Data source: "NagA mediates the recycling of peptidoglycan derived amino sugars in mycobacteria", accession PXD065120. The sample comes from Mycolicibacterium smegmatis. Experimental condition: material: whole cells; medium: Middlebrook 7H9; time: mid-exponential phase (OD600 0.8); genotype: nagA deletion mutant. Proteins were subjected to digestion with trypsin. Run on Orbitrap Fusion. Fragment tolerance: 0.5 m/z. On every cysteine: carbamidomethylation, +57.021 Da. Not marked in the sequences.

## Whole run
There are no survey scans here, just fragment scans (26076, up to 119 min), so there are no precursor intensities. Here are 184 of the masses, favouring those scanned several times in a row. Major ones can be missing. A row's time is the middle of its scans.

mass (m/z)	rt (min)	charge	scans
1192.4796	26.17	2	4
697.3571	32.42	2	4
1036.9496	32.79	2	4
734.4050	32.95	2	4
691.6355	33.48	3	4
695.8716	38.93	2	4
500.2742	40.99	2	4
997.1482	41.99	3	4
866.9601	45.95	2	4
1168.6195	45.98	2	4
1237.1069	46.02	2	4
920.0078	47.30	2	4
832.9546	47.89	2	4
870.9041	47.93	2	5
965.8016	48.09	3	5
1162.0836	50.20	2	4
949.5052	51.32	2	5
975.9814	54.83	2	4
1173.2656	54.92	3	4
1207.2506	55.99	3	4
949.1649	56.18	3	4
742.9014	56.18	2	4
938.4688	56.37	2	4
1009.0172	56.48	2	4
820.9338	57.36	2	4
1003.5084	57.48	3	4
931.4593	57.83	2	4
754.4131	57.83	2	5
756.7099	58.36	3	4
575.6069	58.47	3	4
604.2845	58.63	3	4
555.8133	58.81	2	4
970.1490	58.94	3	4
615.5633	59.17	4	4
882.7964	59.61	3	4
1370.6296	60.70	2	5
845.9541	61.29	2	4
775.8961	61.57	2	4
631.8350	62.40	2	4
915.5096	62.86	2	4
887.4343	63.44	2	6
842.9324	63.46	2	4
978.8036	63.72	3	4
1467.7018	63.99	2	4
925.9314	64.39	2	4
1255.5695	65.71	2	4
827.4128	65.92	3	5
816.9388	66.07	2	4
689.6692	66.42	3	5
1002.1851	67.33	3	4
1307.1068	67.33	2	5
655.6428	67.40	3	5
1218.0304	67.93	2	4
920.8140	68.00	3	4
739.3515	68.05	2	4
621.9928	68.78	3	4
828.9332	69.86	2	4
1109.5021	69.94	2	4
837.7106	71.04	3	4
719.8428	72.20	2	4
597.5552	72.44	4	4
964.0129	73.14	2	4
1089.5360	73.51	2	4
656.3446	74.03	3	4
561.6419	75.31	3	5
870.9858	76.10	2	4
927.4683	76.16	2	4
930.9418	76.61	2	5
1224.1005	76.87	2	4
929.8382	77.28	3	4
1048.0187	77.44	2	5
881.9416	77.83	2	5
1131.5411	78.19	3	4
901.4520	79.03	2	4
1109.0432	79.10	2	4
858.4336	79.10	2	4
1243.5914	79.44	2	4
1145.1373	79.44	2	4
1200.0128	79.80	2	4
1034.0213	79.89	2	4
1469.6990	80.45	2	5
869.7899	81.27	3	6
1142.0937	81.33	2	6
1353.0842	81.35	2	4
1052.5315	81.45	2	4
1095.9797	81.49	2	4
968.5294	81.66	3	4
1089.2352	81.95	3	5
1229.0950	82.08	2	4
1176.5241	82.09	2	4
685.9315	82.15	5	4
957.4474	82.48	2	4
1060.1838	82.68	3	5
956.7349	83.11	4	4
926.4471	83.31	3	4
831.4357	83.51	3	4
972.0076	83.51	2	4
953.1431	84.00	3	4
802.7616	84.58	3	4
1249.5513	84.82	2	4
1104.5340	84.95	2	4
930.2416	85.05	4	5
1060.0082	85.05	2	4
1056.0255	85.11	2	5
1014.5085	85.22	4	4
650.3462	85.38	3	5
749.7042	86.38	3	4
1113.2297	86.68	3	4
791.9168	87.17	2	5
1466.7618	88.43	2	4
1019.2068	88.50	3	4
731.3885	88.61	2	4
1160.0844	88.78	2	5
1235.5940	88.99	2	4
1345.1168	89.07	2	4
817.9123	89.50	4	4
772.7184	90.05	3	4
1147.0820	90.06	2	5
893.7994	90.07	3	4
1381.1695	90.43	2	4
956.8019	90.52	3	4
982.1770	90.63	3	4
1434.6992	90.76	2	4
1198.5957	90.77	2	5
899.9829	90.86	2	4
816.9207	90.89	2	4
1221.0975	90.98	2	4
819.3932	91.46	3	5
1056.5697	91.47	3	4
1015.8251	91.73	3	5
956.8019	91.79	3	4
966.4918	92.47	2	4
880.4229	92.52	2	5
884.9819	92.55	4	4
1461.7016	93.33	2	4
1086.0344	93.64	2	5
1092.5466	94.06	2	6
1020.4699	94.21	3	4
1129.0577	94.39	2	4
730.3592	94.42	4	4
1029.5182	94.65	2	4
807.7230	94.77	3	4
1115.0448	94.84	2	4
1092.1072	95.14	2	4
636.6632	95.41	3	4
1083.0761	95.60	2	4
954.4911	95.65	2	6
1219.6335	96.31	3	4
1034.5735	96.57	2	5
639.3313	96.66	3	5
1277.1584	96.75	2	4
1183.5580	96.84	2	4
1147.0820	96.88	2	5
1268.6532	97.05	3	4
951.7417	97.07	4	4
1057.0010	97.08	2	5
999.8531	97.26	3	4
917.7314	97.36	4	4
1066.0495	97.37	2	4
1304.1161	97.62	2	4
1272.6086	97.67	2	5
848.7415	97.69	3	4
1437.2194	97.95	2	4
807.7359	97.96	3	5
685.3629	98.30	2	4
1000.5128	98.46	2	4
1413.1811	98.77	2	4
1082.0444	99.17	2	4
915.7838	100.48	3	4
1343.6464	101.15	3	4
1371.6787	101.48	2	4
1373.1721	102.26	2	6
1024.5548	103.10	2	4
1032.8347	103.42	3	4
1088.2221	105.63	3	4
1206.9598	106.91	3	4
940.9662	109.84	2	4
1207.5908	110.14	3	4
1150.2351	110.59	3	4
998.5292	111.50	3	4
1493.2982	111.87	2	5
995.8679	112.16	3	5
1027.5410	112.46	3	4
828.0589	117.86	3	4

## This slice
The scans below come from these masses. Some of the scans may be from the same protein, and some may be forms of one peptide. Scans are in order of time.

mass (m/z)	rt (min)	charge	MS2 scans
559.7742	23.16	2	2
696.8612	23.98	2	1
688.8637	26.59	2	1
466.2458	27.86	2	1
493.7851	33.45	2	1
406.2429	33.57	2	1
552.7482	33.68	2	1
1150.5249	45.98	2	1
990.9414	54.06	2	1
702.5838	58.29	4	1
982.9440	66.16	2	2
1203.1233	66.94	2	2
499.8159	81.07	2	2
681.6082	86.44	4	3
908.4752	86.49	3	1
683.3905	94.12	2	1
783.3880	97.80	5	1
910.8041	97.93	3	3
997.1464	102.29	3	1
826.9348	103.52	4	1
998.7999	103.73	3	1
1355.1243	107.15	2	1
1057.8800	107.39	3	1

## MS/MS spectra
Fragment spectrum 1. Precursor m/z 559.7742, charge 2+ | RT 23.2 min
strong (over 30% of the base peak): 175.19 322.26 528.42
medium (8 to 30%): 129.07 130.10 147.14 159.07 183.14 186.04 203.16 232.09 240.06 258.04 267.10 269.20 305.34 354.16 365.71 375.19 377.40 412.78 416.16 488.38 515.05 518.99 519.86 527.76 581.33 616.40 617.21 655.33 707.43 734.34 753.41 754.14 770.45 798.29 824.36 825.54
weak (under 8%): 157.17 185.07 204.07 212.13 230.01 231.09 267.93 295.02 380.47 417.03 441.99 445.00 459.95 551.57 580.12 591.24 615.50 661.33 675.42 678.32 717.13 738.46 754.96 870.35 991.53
Best match: M(+15.99)FAHQIAER
Estimated confidence: very strong
Alternative assignments: none close
From: protein-tyrosine-phosphatase (MSMEG_4309, A0R098)
Ions assigned:
157.17,y1-H2O
175.19,y1
267.10,a2
295.02,b2
375.19,y3
377.40,y6(2+)
412.78,y7(2+)
488.38,y4
616.40,y5
753.41,y6
798.29,b7-NH3
824.36,y7
825.54,y7 iso1

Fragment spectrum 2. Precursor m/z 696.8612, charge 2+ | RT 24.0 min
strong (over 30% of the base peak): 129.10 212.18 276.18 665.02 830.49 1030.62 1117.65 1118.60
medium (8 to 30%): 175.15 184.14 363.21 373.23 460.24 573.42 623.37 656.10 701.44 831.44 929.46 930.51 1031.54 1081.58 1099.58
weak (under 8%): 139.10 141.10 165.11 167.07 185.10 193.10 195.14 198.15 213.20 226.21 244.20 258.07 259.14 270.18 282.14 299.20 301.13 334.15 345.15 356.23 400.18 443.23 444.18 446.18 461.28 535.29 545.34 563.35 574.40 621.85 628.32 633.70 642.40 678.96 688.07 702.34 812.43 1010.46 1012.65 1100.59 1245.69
Best match: M(+15.99)KSTVEQLSPTR
Estimated confidence: very strong
Alternative assignments: none close
From: Trigger factor (tig, A0R199)
Ions assigned:
175.15,y1
276.18,y2 or b2
345.15,b3-H2O
356.23,y3-NH3
363.21,b3
373.23,y3
443.23,y4-NH3
446.18,b4-H2O
460.24,y4
461.28,y4 iso1
535.29,a5
545.34,b5-H2O
563.35,b5
573.42,y5
574.40,y5 iso1
623.37,y11(2+)
688.07,parent-H2O(2+)
701.44,y6
702.34,y6 iso1
812.43,y7-H2O
830.49,y7
831.44,y7 iso1
929.46,y8
930.51,y8 iso1
1012.65,y9-H2O
1030.62,y9
1031.54,y9 iso1
1099.58,b10-H2O or y10-H2O
1117.65,y10
1118.60,y10 iso1
1245.69,y11

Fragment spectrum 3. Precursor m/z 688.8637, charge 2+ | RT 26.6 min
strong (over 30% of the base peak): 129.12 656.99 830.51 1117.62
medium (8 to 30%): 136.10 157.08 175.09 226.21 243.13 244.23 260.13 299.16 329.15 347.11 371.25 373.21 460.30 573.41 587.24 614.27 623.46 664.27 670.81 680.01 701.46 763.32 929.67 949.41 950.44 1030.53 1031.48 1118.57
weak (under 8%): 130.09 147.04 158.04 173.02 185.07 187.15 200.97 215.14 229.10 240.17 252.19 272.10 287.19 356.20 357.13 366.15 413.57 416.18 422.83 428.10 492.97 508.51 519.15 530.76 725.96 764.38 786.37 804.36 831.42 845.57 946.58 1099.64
Relative to scan 2, the neutral mass is about 16.00 Da lighter. Shared peaks include that scan's y4, y5, y6, y7, y8, y9, y10 and y11(2+). Shifted by that mass: that scan's b3 to 347.11.
Best match: MKSTVEQLSPTR
Estimated confidence: very strong
Alternative assignments: none close
From: Trigger factor (tig, A0R199)
Ions assigned:
157.08,y1-H2O
175.09,y1
243.13,b2-NH3
260.13,b2
329.15,b3-H2O
347.11,b3
356.20,y3-NH3
373.21,y3
460.30,y4
573.41,y5
623.46,y11(2+)
680.01,parent-H2O(2+)
701.46,y6
786.37,b7-H2O
804.36,b7
830.51,y7
831.42,y7 iso1
929.67,y8
1030.53,y9
1031.48,y9 iso1
1099.64,y10-H2O
1117.62,y10
1118.57,y10 iso1

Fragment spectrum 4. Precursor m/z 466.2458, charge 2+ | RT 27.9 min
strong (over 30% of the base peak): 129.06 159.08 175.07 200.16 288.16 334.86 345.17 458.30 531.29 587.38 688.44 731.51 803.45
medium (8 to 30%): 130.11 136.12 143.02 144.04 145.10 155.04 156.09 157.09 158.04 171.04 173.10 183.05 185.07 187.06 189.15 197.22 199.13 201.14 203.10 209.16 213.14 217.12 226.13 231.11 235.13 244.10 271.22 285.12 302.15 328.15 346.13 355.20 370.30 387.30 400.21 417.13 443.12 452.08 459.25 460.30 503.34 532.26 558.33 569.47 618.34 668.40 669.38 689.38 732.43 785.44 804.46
Best match: GADTEAVLR
Estimated confidence: very strong
Alternative assignments: none close
From: Alpha-methylacyl-CoA racemase (MSMEI_5050, I7GEX0)
Ions assigned:
129.06,b2
157.09,y1-H2O
175.07,y1
226.13,b3-H2O
244.10,b3
271.22,y2-NH3
288.16,y2
345.17,b4
370.30,y3-NH3
387.30,y3
458.30,y4
459.25,y4 iso1
587.38,y5
688.44,y6
689.38,y6 iso1
785.44,y7-H2O
803.45,y7
804.46,y7 iso1

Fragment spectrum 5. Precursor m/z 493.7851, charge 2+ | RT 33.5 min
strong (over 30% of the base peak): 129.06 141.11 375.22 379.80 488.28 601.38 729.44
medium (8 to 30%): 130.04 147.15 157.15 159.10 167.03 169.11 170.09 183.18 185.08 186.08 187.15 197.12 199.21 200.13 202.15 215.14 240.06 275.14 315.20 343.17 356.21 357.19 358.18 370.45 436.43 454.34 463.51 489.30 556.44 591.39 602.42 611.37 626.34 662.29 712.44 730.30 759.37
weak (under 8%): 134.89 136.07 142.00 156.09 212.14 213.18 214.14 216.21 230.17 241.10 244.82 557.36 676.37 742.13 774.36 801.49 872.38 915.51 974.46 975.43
Best match: AGEQILVTR
Estimated confidence: very strong
Alternative assignments: none close
From: Aldehyde dehydrogenase, thermostable (MSMEG_6687, A0R6V7)
Ions assigned:
129.06,b2
157.15,y1-H2O
230.17,a3
240.06,b3-H2O
244.82,y4(2+)
358.18,y3-NH3 or a4
375.22,y3
488.28,y4
489.30,y4 iso1
601.38,y5
602.42,y5 iso1
712.44,y6-NH3
729.44,y6
730.30,y6 iso1
915.51,y8

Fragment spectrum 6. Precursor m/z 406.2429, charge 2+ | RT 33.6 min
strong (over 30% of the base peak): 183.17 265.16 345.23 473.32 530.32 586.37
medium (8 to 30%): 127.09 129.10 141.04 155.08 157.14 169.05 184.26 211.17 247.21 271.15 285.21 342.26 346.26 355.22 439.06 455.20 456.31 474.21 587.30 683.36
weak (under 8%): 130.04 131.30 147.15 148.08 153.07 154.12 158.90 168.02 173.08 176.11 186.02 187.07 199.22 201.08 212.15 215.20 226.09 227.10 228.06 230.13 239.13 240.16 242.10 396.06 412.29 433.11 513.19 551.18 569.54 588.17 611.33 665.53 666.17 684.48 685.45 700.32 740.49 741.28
Best match: AGPLQGLR
Estimated confidence: very strong
Alternative assignments: none close
From: Alpha-methylacyl-CoA racemase (MSMEI_5050, I7GEX0)
Ions assigned:
129.10,b2
157.14,y1-H2O
226.09,b3
271.15,y2-NH3
342.26,y6(2+)
345.23,y3
456.31,y4-NH3
473.32,y4
474.21,y4 iso1
586.37,y5
587.30,y5 iso1
683.36,y6
684.48,y6 iso1
740.49,y7

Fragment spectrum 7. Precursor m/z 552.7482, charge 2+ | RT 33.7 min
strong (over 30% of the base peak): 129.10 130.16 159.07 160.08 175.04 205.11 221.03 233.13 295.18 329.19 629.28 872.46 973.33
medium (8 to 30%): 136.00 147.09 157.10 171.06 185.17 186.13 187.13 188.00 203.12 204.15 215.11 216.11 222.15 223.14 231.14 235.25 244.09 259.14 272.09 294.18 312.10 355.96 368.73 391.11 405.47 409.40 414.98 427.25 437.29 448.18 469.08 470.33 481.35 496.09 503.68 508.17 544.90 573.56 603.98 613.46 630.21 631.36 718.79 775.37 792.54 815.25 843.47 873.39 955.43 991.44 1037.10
Best match: MTGWGQDGPR
Estimated confidence: very strong
Alternative assignments: none close
From: Alpha-methylacyl-CoA racemase (MSMEI_5050, I7GEX0)
Ions assigned:
157.10,y1-H2O
159.07,imm W
175.04,y1
205.11,a2
215.11,b2-H2O
233.13,b2
272.09,y2 or b3-H2O
312.10,y3-NH3
329.19,y3
427.25,y4-NH3
448.18,a4
629.28,y6
630.21,y6 iso1
815.25,y7 or b8-H2O
872.46,y8
873.39,y8 iso1
955.43,y9-H2O
973.33,y9

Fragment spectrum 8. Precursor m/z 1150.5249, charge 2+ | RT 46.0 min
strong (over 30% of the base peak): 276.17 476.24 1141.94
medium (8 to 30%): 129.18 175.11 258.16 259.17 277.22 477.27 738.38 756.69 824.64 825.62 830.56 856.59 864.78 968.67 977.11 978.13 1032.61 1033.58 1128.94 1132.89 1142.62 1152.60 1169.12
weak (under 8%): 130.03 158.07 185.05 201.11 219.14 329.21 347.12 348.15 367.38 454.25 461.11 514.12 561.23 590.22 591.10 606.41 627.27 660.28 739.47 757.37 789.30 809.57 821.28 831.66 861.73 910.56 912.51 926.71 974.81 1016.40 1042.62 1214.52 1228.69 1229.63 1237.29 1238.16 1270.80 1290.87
Best match: FAEQLAEQGSSREEFDAETR
Estimated confidence: very strong
Alternative assignments: none close
From: Trigger factor (tig, A0R199)
Ions assigned:
158.07,y1-NH3
175.11,y1
201.11,b2-H2O
219.14,b2
258.16,y2-H2O
259.17,y2-NH3
276.17,y2
348.15,b3
476.24,y4 or b4
561.23,a5
660.28,b6
738.38,y6
739.47,y6 iso1
756.69,y13(2+)
789.30,b7
856.59,y15(2+)
977.11,y17(2+)
1032.61,y18-H2O(2+)
1141.94,parent-H2O(2+)
1152.60,y9

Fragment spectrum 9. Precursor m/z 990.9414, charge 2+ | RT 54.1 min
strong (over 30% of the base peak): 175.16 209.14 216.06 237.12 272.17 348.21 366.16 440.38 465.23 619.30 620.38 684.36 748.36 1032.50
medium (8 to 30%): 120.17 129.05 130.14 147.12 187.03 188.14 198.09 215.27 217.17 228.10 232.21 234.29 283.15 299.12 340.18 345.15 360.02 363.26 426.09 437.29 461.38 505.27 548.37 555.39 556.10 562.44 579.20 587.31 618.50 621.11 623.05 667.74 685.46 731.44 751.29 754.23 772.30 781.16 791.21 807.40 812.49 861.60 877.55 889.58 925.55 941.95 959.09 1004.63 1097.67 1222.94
Best match: NTFYDDEGNLQPM(+15.99)PAPR
Estimated confidence: very strong
Alternative assignments: none close
From: Alpha-methylacyl-CoA racemase (MSMEI_5050, I7GEX0)
Ions assigned:
120.17,imm F
175.16,y1
198.09,b2-H2O
216.06,b2
272.17,y2
345.15,b3-H2O
363.26,b3
440.38,y4
587.31,y5
684.36,y6
685.46,y6 iso1
812.49,y7
925.55,y8

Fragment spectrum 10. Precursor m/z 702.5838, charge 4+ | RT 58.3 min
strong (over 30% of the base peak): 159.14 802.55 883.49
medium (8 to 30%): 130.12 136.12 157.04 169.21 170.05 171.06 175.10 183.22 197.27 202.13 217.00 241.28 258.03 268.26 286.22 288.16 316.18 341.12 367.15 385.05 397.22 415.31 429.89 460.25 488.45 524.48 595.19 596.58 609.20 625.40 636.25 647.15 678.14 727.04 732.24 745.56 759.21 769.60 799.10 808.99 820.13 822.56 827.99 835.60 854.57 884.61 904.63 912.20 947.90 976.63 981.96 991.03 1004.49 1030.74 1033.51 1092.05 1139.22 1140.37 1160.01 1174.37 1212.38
Best match: VDGIVPPDVMPYTFGGNWFADAPADR
Estimated confidence: weak
Alternative assignments: none close
From: Phosphotransferase enzyme family protein (MSMEG_2042, A0QU15), if the peptide is right
Ions assigned:
136.12,imm Y
157.04,y1-H2O
159.14,imm W
175.10,y1
367.15,b4-H2O
385.05,b4
1212.38,y22(2+)

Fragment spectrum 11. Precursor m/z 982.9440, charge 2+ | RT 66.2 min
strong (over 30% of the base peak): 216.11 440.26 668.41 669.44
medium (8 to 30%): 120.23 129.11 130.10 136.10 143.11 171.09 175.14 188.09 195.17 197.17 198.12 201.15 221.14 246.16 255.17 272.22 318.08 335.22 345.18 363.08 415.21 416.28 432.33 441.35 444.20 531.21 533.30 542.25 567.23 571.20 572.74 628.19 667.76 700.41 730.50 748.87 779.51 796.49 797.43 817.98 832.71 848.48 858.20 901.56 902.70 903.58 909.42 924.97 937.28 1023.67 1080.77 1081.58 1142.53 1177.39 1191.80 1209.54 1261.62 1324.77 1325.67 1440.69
Relative to scan 9, this peptide measures about 15.99 Da lighter. The peaks in common include that scan's b2, b3, y1, y2 and y4. Moved by the same mass: that scan's y5 to 571.20, y6 to 668.41, y7 to 796.49, y8 to 909.42.
Best match: NTFYDDEGNLQPMPAPR
Estimated confidence: very strong
Alternative assignments: none close
From: Alpha-methylacyl-CoA racemase (MSMEI_5050, I7GEX0)
Ions assigned:
120.23,imm F
136.10,imm Y
175.14,y1
188.09,a2
198.12,b2-H2O
216.11,b2
255.17,y2-NH3
272.22,y2
335.22,a3
345.18,b3-H2O
363.08,b3
440.26,y4
441.35,y4 iso1
571.20,y5
668.41,y6
796.49,y7
797.43,y7 iso1
909.42,y8
1023.67,y9
1209.54,y11
1324.77,y12
1325.67,y12 iso1

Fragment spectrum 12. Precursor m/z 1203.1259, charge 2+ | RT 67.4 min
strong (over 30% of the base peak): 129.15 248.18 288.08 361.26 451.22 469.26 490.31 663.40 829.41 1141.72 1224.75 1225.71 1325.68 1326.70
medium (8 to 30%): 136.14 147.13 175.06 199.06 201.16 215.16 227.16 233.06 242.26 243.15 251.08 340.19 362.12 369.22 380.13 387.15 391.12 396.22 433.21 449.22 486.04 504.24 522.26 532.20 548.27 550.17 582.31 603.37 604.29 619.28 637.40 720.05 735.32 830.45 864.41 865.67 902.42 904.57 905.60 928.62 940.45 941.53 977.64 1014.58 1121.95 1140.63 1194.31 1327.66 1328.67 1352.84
Best match: YSEAVSTSDLKPLGQPEIEITK
Estimated confidence: very strong
Alternative assignments: none close
From: Trigger factor (tig, A0R199)
Ions assigned:
129.15,y1-H2O
147.13,y1
233.06,b2-H2O
248.18,y2
251.08,b2
361.26,y3
380.13,b3
433.21,b4-H2O
451.22,b4
490.31,y4
522.26,a5
532.20,b5-H2O
550.17,b5
603.37,y5
604.29,y5 iso1
619.28,b6-H2O
637.40,b6
829.41,y7
830.45,y7 iso1
928.62,y17(2+)
940.45,b9
941.53,b9 iso1
1014.58,y9
1194.31,parent-H2O(2+)
1224.75,y11
1225.71,y11 iso1
1352.84,y12

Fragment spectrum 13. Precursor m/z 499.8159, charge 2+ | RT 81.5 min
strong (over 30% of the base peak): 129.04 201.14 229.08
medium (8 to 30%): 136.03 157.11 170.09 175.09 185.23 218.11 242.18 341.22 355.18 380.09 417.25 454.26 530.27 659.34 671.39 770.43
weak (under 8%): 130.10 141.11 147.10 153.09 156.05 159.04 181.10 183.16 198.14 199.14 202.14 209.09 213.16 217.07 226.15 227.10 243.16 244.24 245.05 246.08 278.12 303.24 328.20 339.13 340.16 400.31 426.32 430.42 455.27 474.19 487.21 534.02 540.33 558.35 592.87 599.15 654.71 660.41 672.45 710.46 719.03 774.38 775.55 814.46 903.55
Best match: DLVLQLVAK
Estimated confidence: very strong
Alternative assignments: none close
From: Alpha-methylacyl-CoA racemase (MSMEI_5050, I7GEX0)
Ions assigned:
129.04,y1-H2O
147.10,y1
201.14,a2
218.11,y2
229.08,b2
328.20,b3
540.33,y5-H2O
558.35,y5
671.39,y6
672.45,y6 iso1
770.43,y7

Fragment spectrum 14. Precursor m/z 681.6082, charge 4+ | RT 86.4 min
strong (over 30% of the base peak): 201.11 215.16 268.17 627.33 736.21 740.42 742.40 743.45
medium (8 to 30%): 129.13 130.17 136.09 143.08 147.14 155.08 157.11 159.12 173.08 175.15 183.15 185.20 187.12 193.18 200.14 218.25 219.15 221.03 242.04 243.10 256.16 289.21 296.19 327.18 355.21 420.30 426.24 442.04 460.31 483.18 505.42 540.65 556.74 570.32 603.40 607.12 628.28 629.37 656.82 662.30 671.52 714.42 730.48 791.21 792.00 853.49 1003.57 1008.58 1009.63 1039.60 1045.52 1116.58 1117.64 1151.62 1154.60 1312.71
Best match: KGLSEGGIPIGAALFSADGELLGSGHNR
Estimated confidence: very strong
Alternative assignments: none close
From: Cytosine deaminase (MSMEI_4569, I7GCP7)
Ions assigned:
157.11,y1-H2O
175.15,y1
289.21,y2
420.30,b9(2+)
426.24,y3
483.18,y4
505.42,b11(2+)
570.32,y5
627.33,y6
628.28,y6 iso1
629.37,b7
656.82,y13(2+)
714.42,a8
730.48,y14(2+)
740.42,y7
742.40,b8
743.45,b8 iso1
853.49,y8
1009.63,b11
1039.60,y10
1151.62,b13
1154.60,y11
1312.71,y13

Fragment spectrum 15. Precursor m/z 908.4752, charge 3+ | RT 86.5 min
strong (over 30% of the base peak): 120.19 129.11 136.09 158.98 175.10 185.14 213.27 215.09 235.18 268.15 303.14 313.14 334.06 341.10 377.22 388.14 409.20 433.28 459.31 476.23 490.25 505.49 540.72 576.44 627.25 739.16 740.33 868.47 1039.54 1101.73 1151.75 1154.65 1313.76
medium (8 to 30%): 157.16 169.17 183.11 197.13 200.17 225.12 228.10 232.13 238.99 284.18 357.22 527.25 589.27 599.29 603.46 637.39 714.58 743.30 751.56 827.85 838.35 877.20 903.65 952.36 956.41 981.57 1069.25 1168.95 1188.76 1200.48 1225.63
The same neutral mass as scan 14, at another charge and at about the same time. The peaks in common include that scan's b11(2+), b13, y1, y6, y7, y10 and y11.
Best match: KGLSEGGIPIGAALFSADGELLGSGHNR
Estimated confidence: strong
Alternative assignments: none close
From: Cytosine deaminase (MSMEI_4569, I7GCP7)
Ions assigned:
120.19,imm F
157.16,y1-H2O
169.17,b2-NH3
175.10,y1
505.49,b11(2+)
540.72,b12(2+)
576.44,b13(2+)
627.25,y6
740.33,y7
981.57,a11
1039.54,y10
1151.75,b13
1154.65,y11
1225.63,y12

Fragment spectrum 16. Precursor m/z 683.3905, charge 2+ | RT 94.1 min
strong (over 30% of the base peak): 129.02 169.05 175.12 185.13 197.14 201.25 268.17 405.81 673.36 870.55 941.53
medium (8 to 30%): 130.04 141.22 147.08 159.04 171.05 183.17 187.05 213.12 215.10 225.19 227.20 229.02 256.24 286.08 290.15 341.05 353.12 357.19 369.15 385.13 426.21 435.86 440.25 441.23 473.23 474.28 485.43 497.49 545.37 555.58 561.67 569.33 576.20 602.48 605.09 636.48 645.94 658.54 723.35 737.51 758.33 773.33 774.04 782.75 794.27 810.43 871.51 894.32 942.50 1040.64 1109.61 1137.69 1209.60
Best match: DIPVAPDITGLVR
Estimated confidence: very strong
Alternative assignments: none close
From: Topoisomerase subunit TopoM (topoM, A0QPN1)
Ions assigned:
175.12,y1
201.25,a2
229.02,b2
256.24,y2-H2O
426.21,y4-H2O
435.86,y8(2+)
545.37,y5
569.33,y11(2+)
658.54,y6
773.33,y7
870.55,y8
871.51,y8 iso1
941.53,y9
942.50,y9 iso1
1040.64,y10
1137.69,y11

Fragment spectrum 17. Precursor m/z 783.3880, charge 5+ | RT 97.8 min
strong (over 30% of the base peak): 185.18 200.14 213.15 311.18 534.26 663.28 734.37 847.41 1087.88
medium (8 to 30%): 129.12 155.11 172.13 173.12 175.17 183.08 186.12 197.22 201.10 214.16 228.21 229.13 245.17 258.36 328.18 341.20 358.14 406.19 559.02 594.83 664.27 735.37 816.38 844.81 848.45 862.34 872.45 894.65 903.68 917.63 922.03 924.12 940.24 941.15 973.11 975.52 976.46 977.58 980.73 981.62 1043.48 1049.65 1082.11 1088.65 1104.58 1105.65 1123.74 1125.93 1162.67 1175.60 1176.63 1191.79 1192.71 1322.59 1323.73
Best match: IVQAQIDEVVHNAIHGLDHDEEKFAEQLAEQGSSR
Estimated confidence: very strong
Alternative assignments: none close
From: Trigger factor (tig, A0R199)
Ions assigned:
175.17,y1
185.18,a2
213.15,b2
341.20,b3
406.19,y4
534.26,y5
663.28,y6
664.27,y6 iso1
734.37,y7
735.37,y7 iso1
847.41,y8
894.65,y24(3+)
975.52,y9
976.46,y9 iso1
1087.88,y29(3+)
1104.58,y10
1105.65,y10 iso1
1123.74,y20(2+)
1175.60,y11
1176.63,y11 iso1
1322.59,y12
1323.73,y12 iso1

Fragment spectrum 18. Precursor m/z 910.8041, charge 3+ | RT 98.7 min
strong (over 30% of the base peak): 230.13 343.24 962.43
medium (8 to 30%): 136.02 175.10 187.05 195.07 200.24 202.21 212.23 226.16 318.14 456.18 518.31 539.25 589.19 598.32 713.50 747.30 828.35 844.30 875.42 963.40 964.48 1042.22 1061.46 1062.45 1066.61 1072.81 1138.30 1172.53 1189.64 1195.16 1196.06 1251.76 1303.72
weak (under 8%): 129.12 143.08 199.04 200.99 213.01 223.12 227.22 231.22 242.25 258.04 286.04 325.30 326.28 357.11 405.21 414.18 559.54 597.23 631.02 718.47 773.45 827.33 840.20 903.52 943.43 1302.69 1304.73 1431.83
Best match: TQLLMDAVADKLEIQVSQNDLTER
Estimated confidence: very strong
Alternative assignments: none close
From: Trigger factor (tig, A0R199)
Ions assigned:
175.10,y1
202.21,a2
230.13,b2
325.30,b3-H2O
343.24,b3
405.21,y3
456.18,b4
518.31,y4
747.30,y6
773.45,b7
875.42,y7
943.43,b9
962.43,y8
963.40,y8 iso1
1061.46,y9
1062.45,y9 iso1
1072.81,y19(2+)
1138.30,y20(2+)
1172.53,y10-NH3
1189.64,y10
1302.69,y11
1431.83,y12

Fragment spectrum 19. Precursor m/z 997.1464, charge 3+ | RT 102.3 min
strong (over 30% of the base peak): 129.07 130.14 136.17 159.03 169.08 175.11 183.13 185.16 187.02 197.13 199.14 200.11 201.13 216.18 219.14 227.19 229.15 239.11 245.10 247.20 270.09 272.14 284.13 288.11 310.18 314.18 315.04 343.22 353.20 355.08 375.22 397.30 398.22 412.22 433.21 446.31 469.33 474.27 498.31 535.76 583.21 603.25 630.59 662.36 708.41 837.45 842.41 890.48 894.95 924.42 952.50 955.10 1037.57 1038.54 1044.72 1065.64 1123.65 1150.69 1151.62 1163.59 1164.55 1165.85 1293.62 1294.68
Best match: VFEGTDACTTPVLSFAEVLDEPHVAER
Estimated confidence: strong
Alternative assignments: none close
From: Alpha-methylacyl-CoA racemase (MSMEI_5050, I7GEX0)
Ions assigned:
175.11,y1
219.14,a2
247.20,b2
375.22,y3
433.21,b4
474.27,y4
708.41,y6
837.45,y7
952.50,y8
1065.64,y9
1164.55,y10
1293.62,y11

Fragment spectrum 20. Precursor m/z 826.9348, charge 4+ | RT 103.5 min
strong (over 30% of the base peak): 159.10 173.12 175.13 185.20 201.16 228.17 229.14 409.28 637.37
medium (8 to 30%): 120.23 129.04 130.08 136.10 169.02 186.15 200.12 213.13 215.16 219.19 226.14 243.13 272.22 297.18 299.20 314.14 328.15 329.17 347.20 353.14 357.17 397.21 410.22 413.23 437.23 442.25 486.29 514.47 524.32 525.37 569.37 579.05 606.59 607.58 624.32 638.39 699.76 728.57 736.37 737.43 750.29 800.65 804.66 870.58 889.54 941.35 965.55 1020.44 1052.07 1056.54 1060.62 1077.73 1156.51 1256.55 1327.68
Best match: FAQALTEAGLPAGALNLVIGDSETGTAIVDHPR
Estimated confidence: strong
Alternative assignments: none close
From: Aldehyde dehydrogenase, thermostable (MSMEG_6687, A0R6V7)
Ions assigned:
175.13,y1
201.16,b2-H2O
219.19,b2
272.22,y2
347.20,b3
409.28,y3
524.32,y4
736.37,y6
889.54,b9
965.55,y9

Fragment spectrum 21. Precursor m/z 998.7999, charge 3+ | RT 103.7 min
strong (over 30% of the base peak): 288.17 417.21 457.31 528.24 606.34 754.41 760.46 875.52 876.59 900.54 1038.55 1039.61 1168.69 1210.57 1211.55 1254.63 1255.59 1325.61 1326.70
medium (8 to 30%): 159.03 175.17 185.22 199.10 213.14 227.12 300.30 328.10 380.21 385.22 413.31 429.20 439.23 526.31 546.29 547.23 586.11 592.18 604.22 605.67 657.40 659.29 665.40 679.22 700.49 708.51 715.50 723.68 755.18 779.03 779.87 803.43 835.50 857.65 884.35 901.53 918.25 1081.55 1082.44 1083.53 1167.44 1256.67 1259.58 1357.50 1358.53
Best match: ERELPEPDDEFAQLASEYDTIEELR
Estimated confidence: very strong
Alternative assignments: none close
From: Trigger factor (tig, A0R199)
Ions assigned:
175.17,y1
288.17,y2
417.21,y3
528.24,b4
546.29,y4
659.29,y5
754.41,b6
760.46,y6
779.03,b13(2+)
835.50,b14(2+)
875.52,y7
1038.55,y8
1039.61,y8 iso1
1081.55,b9
1167.44,y9
1168.69,b20(2+)
1210.57,b10
1211.55,b10 iso1
1254.63,y10
1255.59,y10 iso1
1325.61,y11
1326.70,y11 iso1
1357.50,b11

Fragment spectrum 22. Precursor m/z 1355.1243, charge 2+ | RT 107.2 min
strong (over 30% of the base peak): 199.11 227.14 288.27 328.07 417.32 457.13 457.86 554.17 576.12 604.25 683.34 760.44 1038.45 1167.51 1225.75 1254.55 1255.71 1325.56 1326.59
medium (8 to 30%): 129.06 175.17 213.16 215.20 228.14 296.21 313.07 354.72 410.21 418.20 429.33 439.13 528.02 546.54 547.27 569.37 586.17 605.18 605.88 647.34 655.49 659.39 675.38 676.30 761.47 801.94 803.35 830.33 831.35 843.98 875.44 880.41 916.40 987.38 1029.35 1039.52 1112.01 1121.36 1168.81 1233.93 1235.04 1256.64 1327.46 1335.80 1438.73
Relative to scan 21, this peptide measures about 285.14 Da lighter. The peaks in common include that scan's y3, y5, y6, y7, y8, y9, y10 and y11.
Best match: ELPEPDDEFAQLASEYDTIEELR
Estimated confidence: very strong
Alternative assignments: none close
From: Trigger factor (tig, A0R199)
Ions assigned:
175.17,y1
215.20,a2
288.27,y2
417.32,y3
659.39,y5
760.44,y6
761.47,y6 iso1
875.44,y7
1038.45,y8
1039.52,y8 iso1
1167.51,y9
1254.55,y10
1255.71,y10 iso1
1325.56,y11
1326.59,y11 iso1
1438.73,y12

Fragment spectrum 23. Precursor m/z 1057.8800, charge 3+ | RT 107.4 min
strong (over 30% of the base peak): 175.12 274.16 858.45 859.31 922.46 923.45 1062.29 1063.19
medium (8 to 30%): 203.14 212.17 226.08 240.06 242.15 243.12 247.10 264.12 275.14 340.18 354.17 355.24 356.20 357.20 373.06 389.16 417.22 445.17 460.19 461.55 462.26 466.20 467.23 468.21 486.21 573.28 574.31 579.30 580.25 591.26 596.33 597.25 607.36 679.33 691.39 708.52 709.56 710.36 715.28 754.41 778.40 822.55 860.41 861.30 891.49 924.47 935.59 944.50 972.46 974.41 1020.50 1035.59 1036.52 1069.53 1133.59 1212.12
Best match: QYGLEPQQLIQILQQNNQLPAM(+15.99)FADVR
Estimated confidence: strong
Alternative assignments: none close
From: Trigger factor (tig, A0R199)
Ions assigned:
175.12,y1
264.12,a2
274.16,y2
389.16,y3
445.17,b4-NH3
460.19,y4
462.26,b4
573.28,b5-H2O
591.26,b5
607.36,y5
754.41,y6
922.46,y8
923.45,y8 iso1
944.50,b8
1035.59,y9

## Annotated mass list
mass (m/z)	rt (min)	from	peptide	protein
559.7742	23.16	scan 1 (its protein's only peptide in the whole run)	M(+15.99)FAHQIAER	protein-tyrosine-phosphatase (A0R098) (rests on one peptide)
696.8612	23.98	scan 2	M(+15.99)KSTVEQLSPTR	tig
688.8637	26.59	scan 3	MKSTVEQLSPTR	tig
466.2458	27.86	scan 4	GADTEAVLR	Alpha-methylacyl-CoA racemase (I7GEX0)
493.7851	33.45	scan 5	AGEQILVTR	Aldehyde dehydrogenase, thermostable (A0R6V7)
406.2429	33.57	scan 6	AGPLQGLR	Alpha-methylacyl-CoA racemase (I7GEX0)
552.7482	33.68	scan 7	MTGWGQDGPR	Alpha-methylacyl-CoA racemase (I7GEX0)
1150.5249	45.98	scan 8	FAEQLAEQGSSREEFDAETR	tig
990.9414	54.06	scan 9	NTFYDDEGNLQPM(+15.99)PAPR	Alpha-methylacyl-CoA racemase (I7GEX0)
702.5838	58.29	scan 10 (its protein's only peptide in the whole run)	VDGIVPPDVMPYTFGGNWFADAPADR (uncertain)	Phosphotransferase enzyme family protein (A0QU15), if the peptide is right (rests on one peptide)
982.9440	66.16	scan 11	NTFYDDEGNLQPMPAPR	Alpha-methylacyl-CoA racemase (I7GEX0)
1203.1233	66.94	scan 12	YSEAVSTSDLKPLGQPEIEITK	tig
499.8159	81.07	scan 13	DLVLQLVAK	Alpha-methylacyl-CoA racemase (I7GEX0)
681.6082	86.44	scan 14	KGLSEGGIPIGAALFSADGELLGSGHNR	Cytosine deaminase (I7GCP7)
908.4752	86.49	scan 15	KGLSEGGIPIGAALFSADGELLGSGHNR	Cytosine deaminase (I7GCP7)
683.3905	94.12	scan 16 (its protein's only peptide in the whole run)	DIPVAPDITGLVR	topoM (rests on one peptide)
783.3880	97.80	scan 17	IVQAQIDEVVHNAIHGLDHDEEKFAEQLAEQGSSR	tig
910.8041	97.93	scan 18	TQLLMDAVADKLEIQVSQNDLTER	tig
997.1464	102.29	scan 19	VFEGTDACTTPVLSFAEVLDEPHVAER	Alpha-methylacyl-CoA racemase (I7GEX0)
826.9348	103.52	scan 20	FAQALTEAGLPAGALNLVIGDSETGTAIVDHPR	Aldehyde dehydrogenase, thermostable (A0R6V7)
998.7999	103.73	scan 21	ERELPEPDDEFAQLASEYDTIEELR	tig
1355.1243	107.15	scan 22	ELPEPDDEFAQLASEYDTIEELR	tig
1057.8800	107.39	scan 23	QYGLEPQQLIQILQQNNQLPAM(+15.99)FADVR	tig

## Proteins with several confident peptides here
- Scans 2, 3, 8, 12, 17, 18, 21, 22 and 23: 8 peptides of Trigger factor (tig, A0R199). These scans cover residues 1-12, 76-97, 239-263, 302-344, 353-376 and 383-409 of its 469 residues.
- Scans 4, 6, 7, 9, 11, 13 and 19: 6 peptides of Alpha-methylacyl-CoA racemase (MSMEI_5050, I7GEX0). These scans cover residues 2-9, 71-79, 114-123, 293-336 and 352-360 of its 363 residues.
- Scans 5 and 20: 2 peptides of Aldehyde dehydrogenase, thermostable (MSMEG_6687, A0R6V7). These scans cover residues 131-139 and 187-219 of its 487 residues.